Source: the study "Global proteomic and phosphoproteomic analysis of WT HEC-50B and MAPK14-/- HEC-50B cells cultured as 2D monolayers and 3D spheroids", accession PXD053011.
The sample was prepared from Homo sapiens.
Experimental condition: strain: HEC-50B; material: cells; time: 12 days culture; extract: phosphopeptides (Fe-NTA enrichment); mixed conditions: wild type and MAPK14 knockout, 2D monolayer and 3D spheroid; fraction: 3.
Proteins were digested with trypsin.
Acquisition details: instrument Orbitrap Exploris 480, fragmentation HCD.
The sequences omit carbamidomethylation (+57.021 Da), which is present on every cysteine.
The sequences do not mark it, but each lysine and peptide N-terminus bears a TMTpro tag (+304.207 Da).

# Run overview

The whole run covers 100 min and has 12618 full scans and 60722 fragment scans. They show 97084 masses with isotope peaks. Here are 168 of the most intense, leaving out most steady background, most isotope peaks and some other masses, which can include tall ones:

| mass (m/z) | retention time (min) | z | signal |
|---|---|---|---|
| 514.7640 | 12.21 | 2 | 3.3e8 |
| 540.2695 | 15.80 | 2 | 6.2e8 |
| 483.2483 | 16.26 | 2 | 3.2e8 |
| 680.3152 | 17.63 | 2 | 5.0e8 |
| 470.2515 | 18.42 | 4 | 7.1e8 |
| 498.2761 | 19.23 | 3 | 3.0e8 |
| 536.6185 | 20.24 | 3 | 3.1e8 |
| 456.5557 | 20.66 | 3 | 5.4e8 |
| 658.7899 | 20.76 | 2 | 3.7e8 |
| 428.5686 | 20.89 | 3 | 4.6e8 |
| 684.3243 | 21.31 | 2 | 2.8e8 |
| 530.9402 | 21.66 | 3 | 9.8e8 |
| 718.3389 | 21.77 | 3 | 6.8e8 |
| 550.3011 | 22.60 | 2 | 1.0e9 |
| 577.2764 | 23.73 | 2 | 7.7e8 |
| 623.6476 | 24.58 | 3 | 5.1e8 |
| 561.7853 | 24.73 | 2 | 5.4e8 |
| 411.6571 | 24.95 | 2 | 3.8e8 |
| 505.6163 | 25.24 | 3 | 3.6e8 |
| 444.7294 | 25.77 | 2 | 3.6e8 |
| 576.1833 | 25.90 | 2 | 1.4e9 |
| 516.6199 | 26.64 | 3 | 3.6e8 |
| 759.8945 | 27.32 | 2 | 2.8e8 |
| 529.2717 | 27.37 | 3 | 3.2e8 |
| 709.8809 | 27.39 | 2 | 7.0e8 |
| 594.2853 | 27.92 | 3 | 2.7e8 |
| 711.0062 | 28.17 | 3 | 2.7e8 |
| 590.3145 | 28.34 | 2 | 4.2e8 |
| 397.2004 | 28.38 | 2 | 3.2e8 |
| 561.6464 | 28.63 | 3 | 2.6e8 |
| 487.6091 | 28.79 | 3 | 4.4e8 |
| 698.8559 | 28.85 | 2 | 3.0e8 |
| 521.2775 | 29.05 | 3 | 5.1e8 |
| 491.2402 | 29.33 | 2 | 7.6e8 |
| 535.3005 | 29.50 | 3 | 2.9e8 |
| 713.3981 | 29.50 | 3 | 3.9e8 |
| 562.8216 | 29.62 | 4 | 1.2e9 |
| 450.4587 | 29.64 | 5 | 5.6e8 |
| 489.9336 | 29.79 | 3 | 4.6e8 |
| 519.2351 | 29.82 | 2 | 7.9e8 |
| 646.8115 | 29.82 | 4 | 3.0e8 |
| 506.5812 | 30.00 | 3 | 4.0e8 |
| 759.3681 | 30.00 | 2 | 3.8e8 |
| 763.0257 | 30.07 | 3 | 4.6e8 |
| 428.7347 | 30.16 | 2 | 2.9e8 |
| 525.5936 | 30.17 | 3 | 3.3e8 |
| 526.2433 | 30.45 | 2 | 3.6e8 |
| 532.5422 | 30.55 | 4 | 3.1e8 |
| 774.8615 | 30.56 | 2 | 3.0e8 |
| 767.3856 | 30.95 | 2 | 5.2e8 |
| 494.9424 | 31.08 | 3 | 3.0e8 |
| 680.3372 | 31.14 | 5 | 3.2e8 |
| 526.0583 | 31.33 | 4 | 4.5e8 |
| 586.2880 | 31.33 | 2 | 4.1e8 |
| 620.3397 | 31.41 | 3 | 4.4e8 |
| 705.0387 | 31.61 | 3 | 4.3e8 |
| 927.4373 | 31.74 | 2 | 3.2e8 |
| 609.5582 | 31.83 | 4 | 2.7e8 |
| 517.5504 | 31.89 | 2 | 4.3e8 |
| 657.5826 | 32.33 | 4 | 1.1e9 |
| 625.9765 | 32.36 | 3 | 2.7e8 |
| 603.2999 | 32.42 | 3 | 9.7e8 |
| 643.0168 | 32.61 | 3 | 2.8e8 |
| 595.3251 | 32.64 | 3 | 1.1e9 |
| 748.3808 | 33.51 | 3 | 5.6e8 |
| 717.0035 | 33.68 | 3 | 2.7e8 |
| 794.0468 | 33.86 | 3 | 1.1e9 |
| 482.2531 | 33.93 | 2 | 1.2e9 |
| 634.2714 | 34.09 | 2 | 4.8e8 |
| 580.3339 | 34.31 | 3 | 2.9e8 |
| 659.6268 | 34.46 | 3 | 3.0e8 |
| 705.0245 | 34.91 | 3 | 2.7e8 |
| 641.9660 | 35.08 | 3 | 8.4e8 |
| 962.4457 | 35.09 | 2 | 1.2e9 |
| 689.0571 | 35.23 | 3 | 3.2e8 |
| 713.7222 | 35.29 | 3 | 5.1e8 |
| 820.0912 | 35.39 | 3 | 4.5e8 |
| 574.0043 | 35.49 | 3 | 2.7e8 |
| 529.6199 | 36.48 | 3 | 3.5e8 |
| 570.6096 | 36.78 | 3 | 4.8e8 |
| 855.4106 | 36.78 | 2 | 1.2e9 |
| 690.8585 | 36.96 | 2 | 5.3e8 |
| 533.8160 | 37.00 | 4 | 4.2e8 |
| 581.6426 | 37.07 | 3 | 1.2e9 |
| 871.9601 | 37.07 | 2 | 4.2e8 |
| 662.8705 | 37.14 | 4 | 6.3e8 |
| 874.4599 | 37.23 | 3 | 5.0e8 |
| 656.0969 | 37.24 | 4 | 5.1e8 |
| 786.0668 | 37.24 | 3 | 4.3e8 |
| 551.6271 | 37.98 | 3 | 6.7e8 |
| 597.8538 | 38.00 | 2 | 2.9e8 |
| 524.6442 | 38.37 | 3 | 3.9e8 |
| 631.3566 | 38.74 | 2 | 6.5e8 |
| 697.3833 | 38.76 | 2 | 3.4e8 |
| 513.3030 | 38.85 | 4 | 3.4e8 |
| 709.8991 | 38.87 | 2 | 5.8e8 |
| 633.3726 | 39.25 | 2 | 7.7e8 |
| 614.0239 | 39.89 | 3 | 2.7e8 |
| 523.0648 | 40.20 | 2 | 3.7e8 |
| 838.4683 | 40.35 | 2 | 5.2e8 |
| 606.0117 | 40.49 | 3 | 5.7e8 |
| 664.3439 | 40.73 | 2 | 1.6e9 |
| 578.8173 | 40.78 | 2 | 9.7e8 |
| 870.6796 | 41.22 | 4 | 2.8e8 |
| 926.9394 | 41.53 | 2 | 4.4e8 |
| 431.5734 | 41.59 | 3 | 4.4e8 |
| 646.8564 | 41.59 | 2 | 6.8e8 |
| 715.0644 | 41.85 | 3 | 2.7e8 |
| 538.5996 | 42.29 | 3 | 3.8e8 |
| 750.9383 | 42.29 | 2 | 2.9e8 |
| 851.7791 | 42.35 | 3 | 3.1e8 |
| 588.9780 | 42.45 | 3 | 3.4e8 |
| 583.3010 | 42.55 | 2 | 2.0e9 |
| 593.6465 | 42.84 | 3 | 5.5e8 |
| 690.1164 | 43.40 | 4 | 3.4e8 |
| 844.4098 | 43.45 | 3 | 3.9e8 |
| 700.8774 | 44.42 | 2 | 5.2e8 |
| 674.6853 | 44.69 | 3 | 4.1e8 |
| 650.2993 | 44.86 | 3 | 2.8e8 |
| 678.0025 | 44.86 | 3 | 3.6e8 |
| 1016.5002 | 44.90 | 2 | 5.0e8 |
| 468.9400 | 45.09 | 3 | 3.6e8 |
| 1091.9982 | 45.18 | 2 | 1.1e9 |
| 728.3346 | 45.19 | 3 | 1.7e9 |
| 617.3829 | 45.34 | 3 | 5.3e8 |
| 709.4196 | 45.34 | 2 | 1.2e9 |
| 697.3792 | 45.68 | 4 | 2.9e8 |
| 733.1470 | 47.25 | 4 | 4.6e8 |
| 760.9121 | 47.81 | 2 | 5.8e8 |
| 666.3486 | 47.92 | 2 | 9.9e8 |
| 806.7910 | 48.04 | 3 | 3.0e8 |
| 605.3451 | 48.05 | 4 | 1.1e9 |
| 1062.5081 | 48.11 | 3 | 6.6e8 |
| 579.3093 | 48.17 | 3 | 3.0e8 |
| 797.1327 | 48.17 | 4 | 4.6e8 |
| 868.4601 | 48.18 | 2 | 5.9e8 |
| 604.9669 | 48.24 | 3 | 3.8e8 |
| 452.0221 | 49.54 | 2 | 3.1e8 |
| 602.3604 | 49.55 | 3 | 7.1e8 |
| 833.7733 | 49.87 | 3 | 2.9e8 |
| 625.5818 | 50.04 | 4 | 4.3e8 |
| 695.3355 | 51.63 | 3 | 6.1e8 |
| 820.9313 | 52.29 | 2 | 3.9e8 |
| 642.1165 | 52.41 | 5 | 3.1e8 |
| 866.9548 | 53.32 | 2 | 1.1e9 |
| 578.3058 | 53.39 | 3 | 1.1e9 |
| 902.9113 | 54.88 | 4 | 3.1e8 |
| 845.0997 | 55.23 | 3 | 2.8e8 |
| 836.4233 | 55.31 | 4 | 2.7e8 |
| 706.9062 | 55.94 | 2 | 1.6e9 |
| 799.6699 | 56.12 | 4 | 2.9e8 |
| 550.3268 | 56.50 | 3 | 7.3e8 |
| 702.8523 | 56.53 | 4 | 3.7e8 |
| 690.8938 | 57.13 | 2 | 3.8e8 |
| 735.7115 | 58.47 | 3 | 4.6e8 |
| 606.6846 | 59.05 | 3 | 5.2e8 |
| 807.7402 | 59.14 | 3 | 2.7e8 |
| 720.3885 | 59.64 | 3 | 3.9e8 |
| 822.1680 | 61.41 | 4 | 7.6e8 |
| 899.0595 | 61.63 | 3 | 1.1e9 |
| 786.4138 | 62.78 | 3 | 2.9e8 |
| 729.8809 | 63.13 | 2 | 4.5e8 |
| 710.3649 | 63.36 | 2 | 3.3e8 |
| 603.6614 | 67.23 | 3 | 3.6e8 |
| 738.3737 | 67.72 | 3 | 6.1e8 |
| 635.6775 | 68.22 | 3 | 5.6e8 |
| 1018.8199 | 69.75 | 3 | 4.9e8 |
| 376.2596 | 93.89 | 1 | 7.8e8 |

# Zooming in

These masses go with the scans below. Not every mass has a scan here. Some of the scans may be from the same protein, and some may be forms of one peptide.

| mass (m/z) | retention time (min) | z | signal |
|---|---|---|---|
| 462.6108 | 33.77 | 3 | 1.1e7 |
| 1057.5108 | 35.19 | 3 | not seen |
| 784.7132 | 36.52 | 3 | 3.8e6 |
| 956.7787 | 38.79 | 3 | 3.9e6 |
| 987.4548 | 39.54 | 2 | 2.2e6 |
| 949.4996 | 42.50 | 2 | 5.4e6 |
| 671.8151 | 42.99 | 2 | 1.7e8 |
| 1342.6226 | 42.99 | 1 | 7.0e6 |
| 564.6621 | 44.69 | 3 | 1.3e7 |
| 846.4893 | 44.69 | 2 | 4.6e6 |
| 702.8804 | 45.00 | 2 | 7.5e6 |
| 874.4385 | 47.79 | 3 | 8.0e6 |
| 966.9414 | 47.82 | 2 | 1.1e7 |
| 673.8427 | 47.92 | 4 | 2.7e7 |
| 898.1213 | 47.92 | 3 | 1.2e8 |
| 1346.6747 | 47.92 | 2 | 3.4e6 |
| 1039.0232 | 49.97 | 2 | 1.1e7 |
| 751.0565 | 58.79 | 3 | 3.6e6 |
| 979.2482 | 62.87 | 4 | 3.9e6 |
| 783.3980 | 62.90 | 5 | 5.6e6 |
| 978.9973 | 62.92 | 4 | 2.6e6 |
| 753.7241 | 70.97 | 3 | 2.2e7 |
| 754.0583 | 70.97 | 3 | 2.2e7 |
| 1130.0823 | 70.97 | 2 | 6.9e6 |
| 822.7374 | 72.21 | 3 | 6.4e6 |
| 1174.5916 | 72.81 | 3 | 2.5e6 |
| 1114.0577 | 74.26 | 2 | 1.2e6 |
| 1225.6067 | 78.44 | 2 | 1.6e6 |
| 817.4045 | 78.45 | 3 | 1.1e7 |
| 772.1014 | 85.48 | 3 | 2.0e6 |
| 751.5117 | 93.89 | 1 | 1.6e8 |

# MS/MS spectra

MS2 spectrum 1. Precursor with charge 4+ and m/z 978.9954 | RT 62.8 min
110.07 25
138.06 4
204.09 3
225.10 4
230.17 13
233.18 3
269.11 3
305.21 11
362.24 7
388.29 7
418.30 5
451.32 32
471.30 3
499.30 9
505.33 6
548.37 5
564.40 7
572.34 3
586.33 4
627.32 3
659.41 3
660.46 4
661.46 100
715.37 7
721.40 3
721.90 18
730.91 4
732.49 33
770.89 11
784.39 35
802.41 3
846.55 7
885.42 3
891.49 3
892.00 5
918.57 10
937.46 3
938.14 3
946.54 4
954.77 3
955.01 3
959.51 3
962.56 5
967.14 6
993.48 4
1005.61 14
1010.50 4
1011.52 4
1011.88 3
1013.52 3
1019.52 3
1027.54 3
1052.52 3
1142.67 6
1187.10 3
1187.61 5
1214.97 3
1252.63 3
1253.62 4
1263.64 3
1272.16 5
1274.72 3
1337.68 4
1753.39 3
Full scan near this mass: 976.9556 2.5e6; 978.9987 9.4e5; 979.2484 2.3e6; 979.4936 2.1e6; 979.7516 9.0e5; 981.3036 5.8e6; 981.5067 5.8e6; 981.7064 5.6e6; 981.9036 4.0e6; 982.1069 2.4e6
Fragment annotation:
y1	451.32
y2	564.40
y3	661.46
y4	732.49
y5	918.57
y6	1005.61
y7	1142.67
y18^2	1187.10
b1	362.24
b2	499.30
b3	586.33
b4	715.37
b8^2	770.89
b11^3	627.32
b5-98	784.39
b8-98^2	721.90
b11-98^2	891.49
b14-98^2	1027.54
a2	471.30
internal HS	225.10
internal MH	269.11
internal PEK	659.41
immonium H	110.07
cleaved tag	305.21
b11-98^2 isotope	892.00
y18^2 isotope	1187.61
Candidate: GHSES[Phospho]PEKPLEGNTCLSQMHSWAPLK (99%)
Protein: Sorting nexin-29 (SNX29, Q8TEQ0)

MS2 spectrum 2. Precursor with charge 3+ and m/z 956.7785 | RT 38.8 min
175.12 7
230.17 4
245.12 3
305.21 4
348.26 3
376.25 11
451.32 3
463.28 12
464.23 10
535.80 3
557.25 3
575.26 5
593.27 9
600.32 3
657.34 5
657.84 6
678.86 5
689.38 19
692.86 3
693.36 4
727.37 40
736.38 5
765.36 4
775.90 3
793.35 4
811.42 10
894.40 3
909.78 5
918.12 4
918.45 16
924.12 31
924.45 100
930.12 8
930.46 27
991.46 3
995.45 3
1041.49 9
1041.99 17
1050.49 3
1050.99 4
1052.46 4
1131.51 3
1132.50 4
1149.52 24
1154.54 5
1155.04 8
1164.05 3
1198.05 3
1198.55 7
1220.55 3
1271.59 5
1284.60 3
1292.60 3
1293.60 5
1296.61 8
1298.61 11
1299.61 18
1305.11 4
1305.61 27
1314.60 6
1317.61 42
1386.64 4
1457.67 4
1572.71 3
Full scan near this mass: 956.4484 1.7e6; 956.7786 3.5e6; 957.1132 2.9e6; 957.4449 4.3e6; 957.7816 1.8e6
Fragment annotation:
y1	175.12
y4	464.23
y5	593.27
y7	793.35
y8	894.40
y9	995.45
y10	1052.46
y11	1149.52
y11^2	575.26
y12	1220.55
y13	1317.61
b1	376.25
b2	463.28
b4	689.38
b7^2	535.80
b8^2	600.32
b9^2	657.34
b10^2	692.86
y2-17	245.12
y11-18	1131.51
y11-17	1132.50
y13-18	1299.61
y14-98	1386.64
y15-98	1457.67
y20-98^2	1041.49
y22-98^2	1154.54
y23-98^2	1198.05
b11-98^2	727.37
b12-98^2	775.90
b13-98^2	811.42
b23-98^2	1298.61
a1	348.26
p-98^3	924.12
internal PGTTAE	557.25
cleaved tag	305.21
b9^2 isotope	657.84
b10^2 isotope	693.36
y20-98^2 isotope	1041.99
y22-98^2 isotope	1155.04
y23-98^2 isotope	1198.55
Candidate: ASPEPQRENAS[Phospho]PAPGTTAEEAMSR (99%)
Protein: Large proline-rich protein BAG6 (BAG6, P46379)

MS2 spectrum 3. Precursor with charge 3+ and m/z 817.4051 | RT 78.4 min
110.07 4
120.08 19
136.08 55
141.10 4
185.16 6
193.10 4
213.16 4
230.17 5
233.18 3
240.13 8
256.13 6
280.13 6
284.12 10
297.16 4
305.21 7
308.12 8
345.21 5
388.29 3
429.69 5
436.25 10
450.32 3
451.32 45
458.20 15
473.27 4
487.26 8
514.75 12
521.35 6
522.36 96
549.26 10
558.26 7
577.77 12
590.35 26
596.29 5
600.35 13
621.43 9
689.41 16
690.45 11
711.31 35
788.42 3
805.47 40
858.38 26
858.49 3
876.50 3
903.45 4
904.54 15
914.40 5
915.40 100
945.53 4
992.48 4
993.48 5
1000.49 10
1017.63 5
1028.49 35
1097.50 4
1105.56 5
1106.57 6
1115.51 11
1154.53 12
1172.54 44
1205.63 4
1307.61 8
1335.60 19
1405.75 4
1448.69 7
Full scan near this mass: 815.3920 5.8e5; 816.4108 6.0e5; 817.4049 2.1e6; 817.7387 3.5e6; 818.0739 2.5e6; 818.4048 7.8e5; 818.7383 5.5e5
Fragment annotation:
y1	451.32
y2	522.36
y3	621.43
y4	788.42
y5	903.45
b1	436.25
b2	596.29
b3	711.31
b4	858.38
b5	915.40
b6	1028.49
b7	1115.51
b8	1172.54
b9	1335.60
b10	1448.69
y4-98	690.45
y5-98	805.47
y6-98	904.54
y7-98	1017.63
b7-18	1097.50
b8-18	1154.53
a6	1000.49
a9	1307.61
internal LV-28	185.16
internal LV	213.16
internal SGY	308.12
immonium F	120.08
immonium Y	136.08
cleaved tag	305.21
Candidate: MCDFGISGYLVDS[Phospho]VAK (99%)
Protein: Dual specificity mitogen-activated protein kinase kinase 6 (MAP2K6, P52564) (or a close relative)

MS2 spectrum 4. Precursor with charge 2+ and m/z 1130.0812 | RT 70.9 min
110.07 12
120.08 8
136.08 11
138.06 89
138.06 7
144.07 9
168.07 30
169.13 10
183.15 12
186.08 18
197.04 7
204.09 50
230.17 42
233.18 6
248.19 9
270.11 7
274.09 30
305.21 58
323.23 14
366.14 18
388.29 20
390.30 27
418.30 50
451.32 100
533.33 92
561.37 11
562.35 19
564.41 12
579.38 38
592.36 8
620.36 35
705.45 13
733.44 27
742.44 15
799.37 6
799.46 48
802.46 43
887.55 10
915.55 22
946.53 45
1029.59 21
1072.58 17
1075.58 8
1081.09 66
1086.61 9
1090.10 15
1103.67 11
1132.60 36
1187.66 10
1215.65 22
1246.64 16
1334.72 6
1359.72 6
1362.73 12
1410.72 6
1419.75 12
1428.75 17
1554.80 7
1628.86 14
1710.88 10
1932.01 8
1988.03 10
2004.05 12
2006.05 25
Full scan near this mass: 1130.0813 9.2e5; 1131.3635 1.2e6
Fragment annotation:
y1	451.32
y2	579.38
y3	742.44
y4	799.46
y5	946.53
y6	1075.58
y7	1132.60
y8	1246.64
y9	1359.72
b1	418.30
b2	533.33
b3	620.36
b4	733.44
y2-18	561.37
y2-17	562.35
y10-98	1428.75
y12-98	1628.86
b5-98	802.46
b6-98	915.55
b7-98	1029.59
b8-98	1086.61
b9-98	1215.65
b10-98	1362.73
b11-98	1419.75
b13-98	1710.88
a1	390.30
a3	592.36
a4	705.45
p-98^2	1081.09
immonium F	120.08
immonium Y	136.08
cleaved tag	305.21
Candidate: IDSLS[Phospho]LNGEFGYQK (99%)
Protein: Sorting nexin-29 (SNX29, Q8TEQ0)

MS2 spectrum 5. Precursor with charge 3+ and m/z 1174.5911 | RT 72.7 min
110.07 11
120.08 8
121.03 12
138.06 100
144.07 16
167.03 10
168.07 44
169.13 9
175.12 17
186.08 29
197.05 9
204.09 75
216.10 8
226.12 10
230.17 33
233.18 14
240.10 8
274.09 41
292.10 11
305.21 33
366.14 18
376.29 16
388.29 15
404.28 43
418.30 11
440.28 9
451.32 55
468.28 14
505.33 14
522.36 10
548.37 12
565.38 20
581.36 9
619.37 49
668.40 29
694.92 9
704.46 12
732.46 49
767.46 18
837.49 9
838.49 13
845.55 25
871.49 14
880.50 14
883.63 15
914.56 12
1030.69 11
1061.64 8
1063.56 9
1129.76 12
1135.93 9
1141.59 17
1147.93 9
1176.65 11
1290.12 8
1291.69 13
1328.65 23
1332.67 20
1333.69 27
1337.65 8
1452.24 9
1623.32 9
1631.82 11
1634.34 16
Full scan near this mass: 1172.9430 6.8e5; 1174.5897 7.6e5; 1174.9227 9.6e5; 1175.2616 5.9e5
Fragment annotation:
y1	451.32
y2	883.63
y3	1030.69
y4	1129.76
y4^2	565.38
y7^2	694.92
y10^2	880.50
b1	404.28
b2	505.33
b3	619.37
b4	732.46
b5	845.55
y10-18^2	871.49
y17-98^2	1290.12
b6-98	914.56
b7-98	1061.64
b7-18	1141.59
b8-98	1176.65
b9-98	1291.69
a1	376.29
a4	704.46
immonium F	120.08
cleaved tag	305.21
Candidate: VTNIIS[Phospho]FDDEEDEQNSGDVFKK (99%)
Protein: Sorting nexin-29 (SNX29, Q8TEQ0)

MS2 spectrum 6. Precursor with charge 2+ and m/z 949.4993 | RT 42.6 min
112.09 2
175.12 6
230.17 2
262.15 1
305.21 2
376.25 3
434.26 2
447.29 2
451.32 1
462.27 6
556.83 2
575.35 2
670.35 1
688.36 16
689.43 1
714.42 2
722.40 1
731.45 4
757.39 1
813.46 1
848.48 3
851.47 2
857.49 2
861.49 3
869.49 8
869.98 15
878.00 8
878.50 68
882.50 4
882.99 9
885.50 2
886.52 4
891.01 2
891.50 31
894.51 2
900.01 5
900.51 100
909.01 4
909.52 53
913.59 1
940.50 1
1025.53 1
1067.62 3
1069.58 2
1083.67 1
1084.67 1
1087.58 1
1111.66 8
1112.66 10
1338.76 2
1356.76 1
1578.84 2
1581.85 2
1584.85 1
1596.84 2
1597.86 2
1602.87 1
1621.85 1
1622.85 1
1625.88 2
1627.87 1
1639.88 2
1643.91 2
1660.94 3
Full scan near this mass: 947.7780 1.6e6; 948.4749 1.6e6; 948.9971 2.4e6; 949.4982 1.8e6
Fragment annotation:
y1	175.12
y2	262.15
y4	462.27
y6	688.36
b1	376.25
b2	447.29
b4	575.35
b5	731.45
y6-18	670.35
y7-98	757.39
b5-17	714.42
b9-98	1111.66
p-98^2	900.01
immonium R-17	112.09
cleaved tag	305.21
p-98^2 isotope	900.51
b9-98 isotope	1112.66
Candidate: AAGARPLTS[Phospho]PESLSR via the M+1 peak (90%)
Protein: Large proline-rich protein BAG6 (BAG6, P46379)

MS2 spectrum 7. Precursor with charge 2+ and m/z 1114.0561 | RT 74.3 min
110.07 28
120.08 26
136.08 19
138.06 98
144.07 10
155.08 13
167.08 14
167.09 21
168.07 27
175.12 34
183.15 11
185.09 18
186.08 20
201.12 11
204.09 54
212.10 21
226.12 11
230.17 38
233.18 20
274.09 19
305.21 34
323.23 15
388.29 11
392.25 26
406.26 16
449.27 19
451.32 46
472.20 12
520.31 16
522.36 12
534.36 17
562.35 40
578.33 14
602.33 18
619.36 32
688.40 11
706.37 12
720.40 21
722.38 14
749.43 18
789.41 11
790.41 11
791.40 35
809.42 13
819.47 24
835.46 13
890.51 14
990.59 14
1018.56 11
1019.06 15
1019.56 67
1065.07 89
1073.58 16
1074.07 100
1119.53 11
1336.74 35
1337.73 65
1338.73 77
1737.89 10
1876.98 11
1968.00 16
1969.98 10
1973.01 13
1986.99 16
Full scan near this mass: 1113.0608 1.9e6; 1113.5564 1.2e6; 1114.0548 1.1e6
Fragment annotation:
y1	175.12
y5	619.36
y6	720.40
y7	819.47
y8	890.51
y12	1336.74
b1	392.25
b2	449.27
b3	562.35
b4	722.38
y5-17	602.33
b5-98	791.40
a3	534.36
immonium F	120.08
immonium Y	136.08
cleaved tag	305.21
y12 isotope	1337.73
y12 2nd isotope	1338.73
Candidate: SGLCS[Phospho]PSYVAVTPFSLR via the M+2 peak (90%); alternatively SGLCSPS[Phospho]YVAVTPFSLR via the M+2 peak (10%)
The fragments leave the site open.
Protein: Myc proto-oncogene protein (MYC, P01106)

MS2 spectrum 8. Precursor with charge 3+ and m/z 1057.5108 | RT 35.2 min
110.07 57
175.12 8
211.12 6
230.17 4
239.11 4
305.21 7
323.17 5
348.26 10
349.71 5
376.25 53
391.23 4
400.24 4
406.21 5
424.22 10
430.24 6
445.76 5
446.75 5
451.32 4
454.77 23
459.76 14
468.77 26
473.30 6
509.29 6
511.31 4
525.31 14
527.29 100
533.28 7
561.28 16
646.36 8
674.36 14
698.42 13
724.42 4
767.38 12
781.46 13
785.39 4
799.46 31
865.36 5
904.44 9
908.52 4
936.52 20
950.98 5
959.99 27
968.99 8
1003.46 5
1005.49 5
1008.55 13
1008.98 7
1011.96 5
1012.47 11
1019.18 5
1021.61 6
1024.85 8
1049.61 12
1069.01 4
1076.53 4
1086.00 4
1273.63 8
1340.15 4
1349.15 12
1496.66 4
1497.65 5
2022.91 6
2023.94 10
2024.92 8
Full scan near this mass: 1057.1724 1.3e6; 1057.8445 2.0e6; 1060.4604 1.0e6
Fragment annotation:
y1	175.12
y4	430.24
y5	527.29
y9	865.36
b1	376.25
b2	473.30
b4	698.42
b5	799.46
b6	936.52
b6^2	468.77
b7	1049.61
b7^2	525.31
y5-18	509.29
y9-98	767.38
y10-98	904.44
y11-98	1005.49
y12-98	1076.53
y24-98	2022.91
y24-98^2	1011.96
b5-18	781.46
b6-18^2	459.76
a1	348.26
a6	908.52
a7	1021.61
internal TH-28	211.12
internal TH	239.11
internal PPQ	323.17
internal PPQT	424.22
internal PPQTH	561.28
internal PPQTHL	674.36
immonium H	110.07
cleaved tag	305.21
y24-98^2 isotope	1012.47
Candidate: APPQTHLPSGASSGTGSASATHGGGS[Phospho]PPGTR via the M+1 peak (90%)
Protein: Large proline-rich protein BAG6 (BAG6, P46379)

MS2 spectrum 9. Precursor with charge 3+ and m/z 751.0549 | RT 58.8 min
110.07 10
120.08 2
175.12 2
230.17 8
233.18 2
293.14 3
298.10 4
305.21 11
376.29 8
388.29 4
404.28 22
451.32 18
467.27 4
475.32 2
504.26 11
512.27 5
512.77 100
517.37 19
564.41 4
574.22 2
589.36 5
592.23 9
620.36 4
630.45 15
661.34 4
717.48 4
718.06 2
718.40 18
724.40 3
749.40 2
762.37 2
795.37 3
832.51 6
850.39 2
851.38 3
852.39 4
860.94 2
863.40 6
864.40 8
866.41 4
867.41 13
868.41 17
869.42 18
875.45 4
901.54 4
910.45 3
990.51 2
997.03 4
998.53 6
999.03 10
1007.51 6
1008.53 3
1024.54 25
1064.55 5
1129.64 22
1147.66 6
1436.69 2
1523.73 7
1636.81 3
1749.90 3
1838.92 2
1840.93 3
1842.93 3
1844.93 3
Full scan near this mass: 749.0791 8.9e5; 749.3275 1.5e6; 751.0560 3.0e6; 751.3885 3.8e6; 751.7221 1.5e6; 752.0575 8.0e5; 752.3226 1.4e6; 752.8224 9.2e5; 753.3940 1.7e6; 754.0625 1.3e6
Fragment annotation:
y1	451.32
y5	1024.54
y5^2	512.77
b1	404.28
b2	517.37
b3	630.45
b4	717.48
b5	832.51
y4-17	910.45
y5-17	1007.51
y5-17^2	504.26
y8-98^2	661.34
y9-98	1436.69
y10-98	1523.73
y10-98^2	762.37
y11-98	1636.81
y12-98	1749.90
y12-98^2	875.45
b6-98	901.54
b8-98	1129.64
a1	376.29
p-98^3	718.40
internal PCCR	574.22
cleaved tag	305.21
Candidate: VLISDS[Phospho]LDPCCRK (99%)
Protein: D-3-phosphoglycerate dehydrogenase (PHGDH, O43175)

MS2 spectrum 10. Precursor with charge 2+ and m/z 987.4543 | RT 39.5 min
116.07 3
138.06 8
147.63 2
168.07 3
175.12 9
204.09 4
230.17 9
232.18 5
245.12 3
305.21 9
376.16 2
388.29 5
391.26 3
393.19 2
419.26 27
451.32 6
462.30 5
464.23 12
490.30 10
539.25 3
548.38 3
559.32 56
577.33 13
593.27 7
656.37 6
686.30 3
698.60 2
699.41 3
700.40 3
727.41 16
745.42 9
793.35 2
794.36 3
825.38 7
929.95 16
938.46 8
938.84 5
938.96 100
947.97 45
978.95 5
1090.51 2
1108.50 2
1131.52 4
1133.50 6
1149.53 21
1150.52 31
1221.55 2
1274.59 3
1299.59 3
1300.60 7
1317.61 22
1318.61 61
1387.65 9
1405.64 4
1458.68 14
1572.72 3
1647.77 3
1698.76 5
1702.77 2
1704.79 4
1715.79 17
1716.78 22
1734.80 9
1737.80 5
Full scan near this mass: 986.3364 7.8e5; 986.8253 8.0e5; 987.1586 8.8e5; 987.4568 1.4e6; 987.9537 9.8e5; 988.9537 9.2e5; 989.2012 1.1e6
Relative to scan 2, this peptide measures about 894.42 Da lighter. The peaks in common include scan 2's y1, y4, y5, y7, y11 and y13.
Fragment annotation:
y1	175.12
y3	393.19
y4	464.23
y5	593.27
y7	793.35
y11	1149.53
y13	1317.61
b1	419.26
b2	490.30
b5	825.38
y2-17	245.12
y3-17	376.16
y11-18	1131.52
y13-18	1299.59
b3-98	559.32
b4-98	656.37
b5-98	727.41
a1	391.26
a2	462.30
p-98^2	938.46
p-17^2	978.95
cleaved tag	305.21
Candidate: NAS[Phospho]PAPGTTAEEAMSR (99%)
Protein: Large proline-rich protein BAG6 (BAG6, P46379)

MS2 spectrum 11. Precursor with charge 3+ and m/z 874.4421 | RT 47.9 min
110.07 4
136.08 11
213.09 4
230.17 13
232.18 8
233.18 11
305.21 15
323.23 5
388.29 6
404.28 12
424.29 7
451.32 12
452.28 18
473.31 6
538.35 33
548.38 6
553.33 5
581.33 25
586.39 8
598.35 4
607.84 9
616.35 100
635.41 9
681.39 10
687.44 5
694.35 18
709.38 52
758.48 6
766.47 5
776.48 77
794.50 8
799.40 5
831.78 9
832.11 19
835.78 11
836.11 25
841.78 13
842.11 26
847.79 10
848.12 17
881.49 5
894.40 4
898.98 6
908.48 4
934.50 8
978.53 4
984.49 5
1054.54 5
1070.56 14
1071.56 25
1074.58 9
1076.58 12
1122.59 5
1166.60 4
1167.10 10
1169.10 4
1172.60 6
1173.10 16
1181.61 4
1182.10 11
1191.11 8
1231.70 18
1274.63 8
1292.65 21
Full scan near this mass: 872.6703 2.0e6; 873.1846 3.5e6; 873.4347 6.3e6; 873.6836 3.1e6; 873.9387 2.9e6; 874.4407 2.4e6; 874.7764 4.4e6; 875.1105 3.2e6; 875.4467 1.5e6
Fragment annotation:
y1	451.32
y2	538.35
y4	766.47
y5	881.49
y8	1231.70
y8^2	616.35
b1	452.28
b2	581.33
b3	709.38
b5	934.50
b7	1122.59
y8-17^2	607.84
b9-98	1292.65
a1	424.29
a2	553.33
a3	681.39
p-98^3	841.78
internal PPRDLD	694.35
cleaved tag	305.21
p-98^3 isotope	842.11
Candidate: FEQPQTSST[Phospho]PPRDLDSK (65%); alternatively FEQPQTSS[Phospho]TPPRDLDSK (15%); alternatively FEQPQTS[Phospho]STPPRDLDSK (10%); alternatively FEQPQT[Phospho]SSTPPRDLDSK (5%)
The fragments leave the site open.
Protein: Dual specificity mitogen-activated protein kinase kinase 6 (MAP2K6, P52564)

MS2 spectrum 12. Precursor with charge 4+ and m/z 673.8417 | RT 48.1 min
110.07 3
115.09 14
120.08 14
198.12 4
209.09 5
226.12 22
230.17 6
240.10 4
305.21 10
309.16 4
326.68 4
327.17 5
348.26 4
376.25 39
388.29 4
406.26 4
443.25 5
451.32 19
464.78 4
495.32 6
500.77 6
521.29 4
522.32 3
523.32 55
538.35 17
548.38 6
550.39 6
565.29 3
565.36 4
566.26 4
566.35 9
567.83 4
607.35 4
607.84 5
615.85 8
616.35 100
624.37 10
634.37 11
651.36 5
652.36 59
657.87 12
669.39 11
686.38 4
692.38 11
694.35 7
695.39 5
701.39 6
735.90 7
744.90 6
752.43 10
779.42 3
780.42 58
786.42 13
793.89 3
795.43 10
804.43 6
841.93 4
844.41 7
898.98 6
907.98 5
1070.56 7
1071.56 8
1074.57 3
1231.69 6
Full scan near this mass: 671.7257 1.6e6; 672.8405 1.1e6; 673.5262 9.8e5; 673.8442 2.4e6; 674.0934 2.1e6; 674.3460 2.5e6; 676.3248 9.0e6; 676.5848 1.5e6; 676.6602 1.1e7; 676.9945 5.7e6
Fragment annotation:
y1	451.32
y2	538.35
y7^2	567.83
y8	1231.69
y8^2	616.35
y11^2	793.89
y12^2	844.41
b1	376.25
b2	523.32
b3	652.36
b4	780.42
y8-18^2	607.35
y8-17^2	607.84
y9-98^2	657.87
y10-98^2	701.39
y11-98^2	744.90
y12-98^2	795.43
y14-98^2	907.98
a1	348.26
a2	495.32
a3	624.37
a4	752.43
internal QP-28	198.12
internal QP	226.12
internal PQT-18	309.16
internal PQT	327.17
internal PPRDLD	694.35
immonium F	120.08
cleaved tag	305.21
Candidate: AFEQPQTSST[Phospho]PPRDLDSK (95%)
Protein: Dual specificity mitogen-activated protein kinase kinase 6 (MAP2K6, P52564)

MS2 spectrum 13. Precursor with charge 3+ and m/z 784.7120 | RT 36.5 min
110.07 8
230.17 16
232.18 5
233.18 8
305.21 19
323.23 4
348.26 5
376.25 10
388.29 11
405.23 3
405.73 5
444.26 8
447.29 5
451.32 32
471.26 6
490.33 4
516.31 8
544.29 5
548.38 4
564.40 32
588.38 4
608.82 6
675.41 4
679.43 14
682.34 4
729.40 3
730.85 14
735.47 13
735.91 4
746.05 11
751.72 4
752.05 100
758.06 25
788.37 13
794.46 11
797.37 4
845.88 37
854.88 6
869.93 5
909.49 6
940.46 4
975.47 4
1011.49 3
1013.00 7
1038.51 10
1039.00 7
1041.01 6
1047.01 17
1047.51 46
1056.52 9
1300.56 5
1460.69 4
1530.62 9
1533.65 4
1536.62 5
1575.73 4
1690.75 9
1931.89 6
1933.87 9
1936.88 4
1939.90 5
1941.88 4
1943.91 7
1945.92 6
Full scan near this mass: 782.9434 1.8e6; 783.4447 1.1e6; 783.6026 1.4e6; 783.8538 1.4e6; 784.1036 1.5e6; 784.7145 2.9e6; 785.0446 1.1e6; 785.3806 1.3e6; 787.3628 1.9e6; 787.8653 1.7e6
Fragment annotation:
y1	451.32
y2	564.40
y3	679.43
y4	794.46
y5	909.49
y12^2	869.93
b1	376.25
b2	447.29
b7	1056.52
b3-98	516.31
b6-98^2	444.26
b8-98^2	544.29
b9-98^2	608.82
b11-98	1460.69
b11-98^2	730.85
b12-98	1575.73
b12-98^2	788.37
b13-98	1690.75
b13-98^2	845.88
a1	348.26
p-98^3	752.05
cleaved tag	305.21
Candidate: AAS[Phospho]SQRAEEEDDDIK (95%)
Protein: Charged multivesicular body protein 4c (CHMP4C, Q96CF2)

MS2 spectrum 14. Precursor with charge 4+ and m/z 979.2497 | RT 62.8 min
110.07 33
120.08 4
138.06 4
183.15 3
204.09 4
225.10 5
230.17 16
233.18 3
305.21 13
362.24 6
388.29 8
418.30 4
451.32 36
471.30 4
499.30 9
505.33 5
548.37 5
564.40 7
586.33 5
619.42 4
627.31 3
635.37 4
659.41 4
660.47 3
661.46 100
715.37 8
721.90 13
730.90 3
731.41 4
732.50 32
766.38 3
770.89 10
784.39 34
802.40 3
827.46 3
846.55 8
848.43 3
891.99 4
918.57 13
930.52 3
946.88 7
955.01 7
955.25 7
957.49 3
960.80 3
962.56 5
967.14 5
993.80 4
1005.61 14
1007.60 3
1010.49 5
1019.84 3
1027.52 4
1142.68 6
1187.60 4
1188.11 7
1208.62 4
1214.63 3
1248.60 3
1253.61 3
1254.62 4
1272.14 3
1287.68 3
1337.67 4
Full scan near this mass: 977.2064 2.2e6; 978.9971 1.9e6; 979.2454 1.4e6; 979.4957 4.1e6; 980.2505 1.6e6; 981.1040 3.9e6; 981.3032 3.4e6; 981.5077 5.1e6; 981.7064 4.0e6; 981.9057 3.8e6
Fragment annotation:
y1	451.32
y2	564.40
y3	661.46
y4	732.50
y5	918.57
y6	1005.61
y7	1142.68
b1	362.24
b2	499.30
b3	586.33
b4	715.37
b8^2	770.89
b5-98	784.39
b7-98	1010.49
b8-98^2	721.90
a2	471.30
internal HS	225.10
internal PEK	659.41
immonium H	110.07
cleaved tag	305.21
Candidate: GHSES[Phospho]PEKPLEGNTCLSQMHSWAPLK via the M+1 peak (60%); alternatively GHSES[Phospho]PEKPLEGN[Deamidated]TCLSQMHSWAPLK (25%); alternatively GHSES[Phospho]PEKPLEGNTCLSQ[Deamidated]MHSWAPLK (5%)
A deamidated peptide is hard to tell from a heavier isotope of the unmodified one.
Protein: Sorting nexin-29 (SNX29, Q8TEQ0)

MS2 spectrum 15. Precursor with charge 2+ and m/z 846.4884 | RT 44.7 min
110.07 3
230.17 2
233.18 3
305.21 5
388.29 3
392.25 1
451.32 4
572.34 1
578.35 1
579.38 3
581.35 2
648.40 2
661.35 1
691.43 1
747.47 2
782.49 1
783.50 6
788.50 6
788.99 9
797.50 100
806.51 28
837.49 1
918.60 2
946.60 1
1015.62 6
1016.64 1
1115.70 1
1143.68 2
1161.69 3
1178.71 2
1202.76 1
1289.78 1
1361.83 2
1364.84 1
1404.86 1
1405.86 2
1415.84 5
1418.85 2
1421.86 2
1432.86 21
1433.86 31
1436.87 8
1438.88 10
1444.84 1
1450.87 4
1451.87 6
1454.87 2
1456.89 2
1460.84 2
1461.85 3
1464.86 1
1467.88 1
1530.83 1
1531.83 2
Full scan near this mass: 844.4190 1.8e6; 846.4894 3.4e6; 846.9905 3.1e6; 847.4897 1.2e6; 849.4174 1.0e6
Fragment annotation:
y1	451.32
y2	579.38
b1	392.25
b3	578.35
b4	691.43
b6	946.60
y3-98	648.40
y4-98	747.47
y8-98	1202.76
b7-98	1015.62
b8-98	1143.68
b8-98^2	572.34
a6	918.60
p-98^2	797.50
p-18^2	837.49
cleaved tag	305.21
Candidate: SSVLRVS[Phospho]QK (99%)
Protein: Transforming acidic coiled-coil-containing protein 3 (TACC3, Q9Y6A5)

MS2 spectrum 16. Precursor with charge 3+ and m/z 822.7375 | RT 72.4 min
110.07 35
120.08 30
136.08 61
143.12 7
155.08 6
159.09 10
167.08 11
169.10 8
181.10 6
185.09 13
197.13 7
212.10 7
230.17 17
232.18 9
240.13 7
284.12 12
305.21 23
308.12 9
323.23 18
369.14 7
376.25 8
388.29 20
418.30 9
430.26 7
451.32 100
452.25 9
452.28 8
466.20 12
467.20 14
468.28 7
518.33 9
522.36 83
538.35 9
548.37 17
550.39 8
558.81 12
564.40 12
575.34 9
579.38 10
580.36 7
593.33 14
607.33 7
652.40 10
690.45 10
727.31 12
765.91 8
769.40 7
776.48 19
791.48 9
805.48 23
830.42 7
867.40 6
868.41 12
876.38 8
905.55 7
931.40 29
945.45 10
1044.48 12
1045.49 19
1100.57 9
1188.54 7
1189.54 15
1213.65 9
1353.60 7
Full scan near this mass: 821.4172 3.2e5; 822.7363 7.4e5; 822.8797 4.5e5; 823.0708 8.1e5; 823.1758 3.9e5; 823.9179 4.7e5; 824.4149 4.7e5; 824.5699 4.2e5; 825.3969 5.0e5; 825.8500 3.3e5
Compared with scan 3, this peptide measures about 16.00 Da heavier. The peaks in common include scan 3's y1 and y2. Shifted by that mass: that scan's b1 to 452.25, b3 to 727.31, b5 to 931.40, b6 to 1044.48, b8 to 1188.54.
Fragment annotation:
y1	451.32
y2	522.36
b1	452.25
b3	727.31
b5	931.40
b6	1044.48
b8	1188.54
y4-98	690.45
y5-98	805.48
b5-64	867.40
internal SGY	308.12
immonium F	120.08
immonium Y	136.08
cleaved tag	305.21
Candidate: M[Oxidation]CDFGISGYLVDS[Phospho]VAK (98%)
Protein: Dual specificity mitogen-activated protein kinase kinase 6 (MAP2K6, P52564) (or a close relative)

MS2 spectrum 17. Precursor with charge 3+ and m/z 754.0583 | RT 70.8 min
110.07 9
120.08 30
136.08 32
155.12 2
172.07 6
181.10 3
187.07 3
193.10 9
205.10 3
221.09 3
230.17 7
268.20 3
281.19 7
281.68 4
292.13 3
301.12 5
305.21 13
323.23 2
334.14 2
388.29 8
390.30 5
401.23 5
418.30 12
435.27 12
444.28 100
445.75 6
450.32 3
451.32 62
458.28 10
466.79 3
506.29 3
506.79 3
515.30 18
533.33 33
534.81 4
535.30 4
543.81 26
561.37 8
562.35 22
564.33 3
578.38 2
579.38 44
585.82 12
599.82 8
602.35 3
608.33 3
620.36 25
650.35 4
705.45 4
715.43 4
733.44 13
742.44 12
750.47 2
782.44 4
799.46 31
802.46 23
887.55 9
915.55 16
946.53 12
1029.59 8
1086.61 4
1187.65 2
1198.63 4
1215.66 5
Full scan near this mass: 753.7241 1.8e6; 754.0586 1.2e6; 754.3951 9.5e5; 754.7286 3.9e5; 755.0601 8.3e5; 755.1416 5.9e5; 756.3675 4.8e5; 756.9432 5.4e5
Fragment annotation:
y1	451.32
y2	579.38
y3	742.44
y4	799.46
y5	946.53
b1	418.30
b2	533.33
b3	620.36
b4	733.44
y2-18	561.37
y2-17	562.35
y2-17^2	281.68
y4-17	782.44
b3-18	602.35
b4-18	715.43
b5-98	802.46
b6-98	915.55
b7-98	1029.59
b8-98	1086.61
b9-98	1215.66
a1	390.30
a4	705.45
internal NG	172.07
internal GE	187.07
internal GY-28	193.10
internal FG	205.10
internal GY	221.09
internal YQ	292.13
internal NGE	301.12
internal GEF	334.14
immonium F	120.08
immonium Y	136.08
cleaved tag	305.21
Candidate: IDSLS[Phospho]LNGEFGYQK via the M+1 peak (99%)
Protein: Sorting nexin-29 (SNX29, Q8TEQ0)

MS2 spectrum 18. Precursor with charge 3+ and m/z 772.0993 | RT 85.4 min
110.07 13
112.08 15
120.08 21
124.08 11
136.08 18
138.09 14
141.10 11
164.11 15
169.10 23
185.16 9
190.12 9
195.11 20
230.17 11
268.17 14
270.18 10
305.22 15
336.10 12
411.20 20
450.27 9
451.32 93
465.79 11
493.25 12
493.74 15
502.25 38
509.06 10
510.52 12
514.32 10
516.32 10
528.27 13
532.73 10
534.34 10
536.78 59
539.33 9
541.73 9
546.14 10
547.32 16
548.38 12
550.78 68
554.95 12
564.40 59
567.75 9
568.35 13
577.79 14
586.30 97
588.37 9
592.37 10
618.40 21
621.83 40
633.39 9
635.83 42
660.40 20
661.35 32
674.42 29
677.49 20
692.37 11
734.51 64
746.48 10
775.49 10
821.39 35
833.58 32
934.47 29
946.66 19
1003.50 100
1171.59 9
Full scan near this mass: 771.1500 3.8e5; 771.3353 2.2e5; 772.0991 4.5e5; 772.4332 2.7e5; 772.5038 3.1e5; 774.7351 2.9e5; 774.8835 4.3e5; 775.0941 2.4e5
Fragment annotation:
y1	451.32
y2	564.40
y3	677.49
y4	734.51
y5	833.58
y6	946.66
b3	547.32
b4	661.35
b5	821.39
b6	934.47
b7-98	1003.50
b9-98	1171.59
internal PAV	268.17
internal IVG	270.18
internal S[Phospho]PA	336.10
cleaved tag	305.22
Candidate: NAGNCLS[Phospho]PAVIVGLLK (99%)
Protein: D-3-phosphoglycerate dehydrogenase (PHGDH, O43175)

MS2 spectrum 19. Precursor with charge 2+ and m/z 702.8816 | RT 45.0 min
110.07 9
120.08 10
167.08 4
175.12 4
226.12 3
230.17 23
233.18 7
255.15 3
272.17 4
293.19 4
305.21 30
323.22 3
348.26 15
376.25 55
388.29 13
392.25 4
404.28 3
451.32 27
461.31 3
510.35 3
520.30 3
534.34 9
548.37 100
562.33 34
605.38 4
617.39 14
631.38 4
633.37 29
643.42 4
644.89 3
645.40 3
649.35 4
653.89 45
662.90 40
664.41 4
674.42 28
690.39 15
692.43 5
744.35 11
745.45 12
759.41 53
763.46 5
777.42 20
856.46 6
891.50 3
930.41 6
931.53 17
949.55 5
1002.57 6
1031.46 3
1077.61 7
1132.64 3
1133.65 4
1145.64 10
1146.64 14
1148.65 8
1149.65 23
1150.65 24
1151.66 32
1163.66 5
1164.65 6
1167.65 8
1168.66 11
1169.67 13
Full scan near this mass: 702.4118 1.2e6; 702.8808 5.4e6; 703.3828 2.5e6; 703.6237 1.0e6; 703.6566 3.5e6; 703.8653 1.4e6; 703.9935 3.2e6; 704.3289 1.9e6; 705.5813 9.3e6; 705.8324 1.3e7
Fragment annotation:
y1	451.32
y2	548.37
b1	376.25
b2	562.33
b3	633.37
b4	690.39
y3-98	617.39
y4-98	674.42
y5-98	745.45
y6-98	931.53
b5-98	759.41
b6-98	856.46
a1	348.26
a2	534.34
a3	605.38
p-98^2	653.89
cleaved tag	305.21
Candidate: AWAGS[Phospho]PK (99%)
Protein: D-3-phosphoglycerate dehydrogenase (PHGDH, O43175)

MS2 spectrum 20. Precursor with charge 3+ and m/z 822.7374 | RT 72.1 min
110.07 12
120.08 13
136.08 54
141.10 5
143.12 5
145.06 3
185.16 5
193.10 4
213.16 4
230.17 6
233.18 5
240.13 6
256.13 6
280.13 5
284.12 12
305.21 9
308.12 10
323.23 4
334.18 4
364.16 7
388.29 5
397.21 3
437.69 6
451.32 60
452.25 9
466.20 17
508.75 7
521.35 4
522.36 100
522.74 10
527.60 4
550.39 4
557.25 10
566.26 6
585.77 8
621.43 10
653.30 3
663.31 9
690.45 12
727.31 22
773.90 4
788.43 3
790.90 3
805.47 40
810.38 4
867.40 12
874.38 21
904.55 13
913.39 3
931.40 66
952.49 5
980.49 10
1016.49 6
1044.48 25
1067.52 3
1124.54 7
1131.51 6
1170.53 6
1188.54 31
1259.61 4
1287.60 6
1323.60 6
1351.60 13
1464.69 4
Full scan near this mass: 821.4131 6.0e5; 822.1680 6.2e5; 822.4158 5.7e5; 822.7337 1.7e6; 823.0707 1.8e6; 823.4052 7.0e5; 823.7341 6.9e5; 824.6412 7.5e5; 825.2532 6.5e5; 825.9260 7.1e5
Same precursor as scan 16 and at about the same time. Recurring here: that scan's b1, b3, b5, b6, b8, y1 and y2.
Fragment annotation:
y1	451.32
y2	522.36
y3	621.43
y4	788.43
b1	452.25
b3	727.31
b4	874.38
b5	931.40
b6	1044.48
b7	1131.51
b8	1188.54
b9	1351.60
b10	1464.69
y4-98	690.45
y5-98	805.47
y6-98	904.55
b3-64	663.31
b4-64	810.38
b5-64	867.40
b5-18	913.39
b6-64	980.49
b7-64	1067.52
b8-64	1124.54
b8-18	1170.53
b9-64	1287.60
a6	1016.49
a9	1323.60
internal SG	145.06
internal LV-28	185.16
internal LV	213.16
internal SGY	308.12
internal GYL	334.18
immonium F	120.08
immonium Y	136.08
cleaved tag	305.21
Candidate: M[Oxidation]CDFGISGYLVDS[Phospho]VAK (99%)
Protein: Dual specificity mitogen-activated protein kinase kinase 6 (MAP2K6, P52564) (or a close relative)

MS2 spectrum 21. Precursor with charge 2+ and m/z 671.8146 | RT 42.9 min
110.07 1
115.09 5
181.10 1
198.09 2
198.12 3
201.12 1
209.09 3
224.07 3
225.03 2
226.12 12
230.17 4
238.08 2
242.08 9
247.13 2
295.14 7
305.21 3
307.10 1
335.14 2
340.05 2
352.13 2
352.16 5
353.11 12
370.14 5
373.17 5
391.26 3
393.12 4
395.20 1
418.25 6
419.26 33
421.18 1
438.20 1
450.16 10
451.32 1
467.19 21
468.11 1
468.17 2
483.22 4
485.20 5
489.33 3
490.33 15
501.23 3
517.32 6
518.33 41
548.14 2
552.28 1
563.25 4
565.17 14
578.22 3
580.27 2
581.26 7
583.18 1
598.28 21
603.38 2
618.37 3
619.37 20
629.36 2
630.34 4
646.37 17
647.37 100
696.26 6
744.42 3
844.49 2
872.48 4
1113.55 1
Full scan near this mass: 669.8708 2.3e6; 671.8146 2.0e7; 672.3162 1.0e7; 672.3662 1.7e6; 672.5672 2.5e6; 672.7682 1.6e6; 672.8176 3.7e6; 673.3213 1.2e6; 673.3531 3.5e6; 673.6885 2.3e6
Fragment annotation:
y2	247.13
y6	696.26
b1	419.26
b2	518.33
b3	647.37
b4	744.42
b5	872.48
y4-98	373.17
y5-98	501.23
y6-98	598.28
b3-18	629.36
b3-17	630.34
b8-98	1113.55
a1	391.26
a2	490.33
a3	619.37
a5	844.49
internal PQ-28	198.12
internal S[Phospho]G	225.03
internal PQ	226.12
internal S[Phospho]GD	340.05
internal PQS[Phospho]	393.12
internal QS[Phospho]GD	468.11
internal PQS[Phospho]GD	565.17
cleaved tag	305.21
Candidate: NVEPQS[Phospho]GDL (99%)
Protein: Sorting nexin-29 (SNX29, Q8TEQ0)

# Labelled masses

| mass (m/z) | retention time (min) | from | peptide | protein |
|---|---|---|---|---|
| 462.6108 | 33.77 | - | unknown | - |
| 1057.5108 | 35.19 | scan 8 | APPQTHLPSGASSGTGSASATHGGGS[Phospho]PPGTR via the M+1 peak | BAG6 |
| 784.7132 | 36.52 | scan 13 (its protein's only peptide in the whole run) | AAS[Phospho]SQRAEEEDDDIK | CHMP4C (rests on one peptide) |
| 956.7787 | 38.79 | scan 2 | ASPEPQRENAS[Phospho]PAPGTTAEEAMSR | BAG6 |
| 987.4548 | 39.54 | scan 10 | NAS[Phospho]PAPGTTAEEAMSR | BAG6 |
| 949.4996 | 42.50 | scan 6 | AAGARPLTS[Phospho]PESLSR via the M+1 peak | BAG6 |
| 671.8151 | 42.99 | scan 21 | NVEPQS[Phospho]GDL | SNX29 |
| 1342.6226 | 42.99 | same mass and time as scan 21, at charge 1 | NVEPQS[Phospho]GDL | SNX29 |
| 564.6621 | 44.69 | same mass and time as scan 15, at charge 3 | SSVLRVS[Phospho]QK | TACC3 |
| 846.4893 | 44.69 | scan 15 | SSVLRVS[Phospho]QK | TACC3 |
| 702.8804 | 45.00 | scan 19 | AWAGS[Phospho]PK | PHGDH |
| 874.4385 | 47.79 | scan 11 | FEQPQTSST[Phospho]PPRDLDSK (site uncertain) | MAP2K6 |
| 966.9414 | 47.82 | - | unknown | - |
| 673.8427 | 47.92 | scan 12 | AFEQPQTSST[Phospho]PPRDLDSK | MAP2K6 |
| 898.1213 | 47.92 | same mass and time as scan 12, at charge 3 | AFEQPQTSST[Phospho]PPRDLDSK | MAP2K6 |
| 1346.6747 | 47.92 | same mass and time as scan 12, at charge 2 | AFEQPQTSST[Phospho]PPRDLDSK | MAP2K6 |
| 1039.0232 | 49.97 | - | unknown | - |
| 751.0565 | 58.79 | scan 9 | VLISDS[Phospho]LDPCCRK | PHGDH |
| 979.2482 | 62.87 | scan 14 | GHSES[Phospho]PEKPLEGNTCLSQMHSWAPLK via the M+1 peak (uncertain) | SNX29 |
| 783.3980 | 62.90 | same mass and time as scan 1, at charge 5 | GHSES[Phospho]PEKPLEGNTCLSQMHSWAPLK | SNX29 |
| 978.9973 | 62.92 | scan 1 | GHSES[Phospho]PEKPLEGNTCLSQMHSWAPLK | SNX29 |
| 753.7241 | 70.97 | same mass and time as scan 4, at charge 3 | IDSLS[Phospho]LNGEFGYQK | SNX29 |
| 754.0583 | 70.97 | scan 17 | IDSLS[Phospho]LNGEFGYQK via the M+1 peak | SNX29 |
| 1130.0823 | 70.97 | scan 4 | IDSLS[Phospho]LNGEFGYQK | SNX29 |
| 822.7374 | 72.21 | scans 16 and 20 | M[Oxidation]CDFGISGYLVDS[Phospho]VAK | MAP2K6 (or a close relative) |
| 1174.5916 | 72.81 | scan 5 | VTNIIS[Phospho]FDDEEDEQNSGDVFKK | SNX29 |
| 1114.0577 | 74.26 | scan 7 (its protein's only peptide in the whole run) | SGLCS[Phospho]PSYVAVTPFSLR via the M+2 peak (site uncertain) | MYC (rests on one peptide) |
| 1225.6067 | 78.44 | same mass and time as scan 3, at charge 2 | MCDFGISGYLVDS[Phospho]VAK | MAP2K6 (or a close relative) |
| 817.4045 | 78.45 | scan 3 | MCDFGISGYLVDS[Phospho]VAK | MAP2K6 (or a close relative) |
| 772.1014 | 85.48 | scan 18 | NAGNCLS[Phospho]PAVIVGLLK | PHGDH |
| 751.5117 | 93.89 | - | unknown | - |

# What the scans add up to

- Scans 1, 4, 5, 14, 17 and 21: 4 peptides of Sorting nexin-29 (SNX29, Q8TEQ0). These scans cover residues 263-284, 326-339, 368-393 and 805-813 of its 813 residues.
- Scans 2, 6, 8 and 10: 4 peptides of Large proline-rich protein BAG6 (BAG6, P46379). These scans cover residues 88-118, 963-986 and 1073-1087 of its 1132 residues.
- Scans 3, 11, 12, 16 and 20: 3 peptides of Dual specificity mitogen-activated protein kinase kinase 6 (MAP2K6, P52564). These scans cover residues 19-36 and 195-210 of its 334 residues. 1 of the peptides could also come from a close relative.
- Scans 9, 18 and 19: 3 peptides of D-3-phosphoglycerate dehydrogenase (PHGDH, O43175). These scans cover residues 9-21, 345-351 and 365-380 of its 533 residues.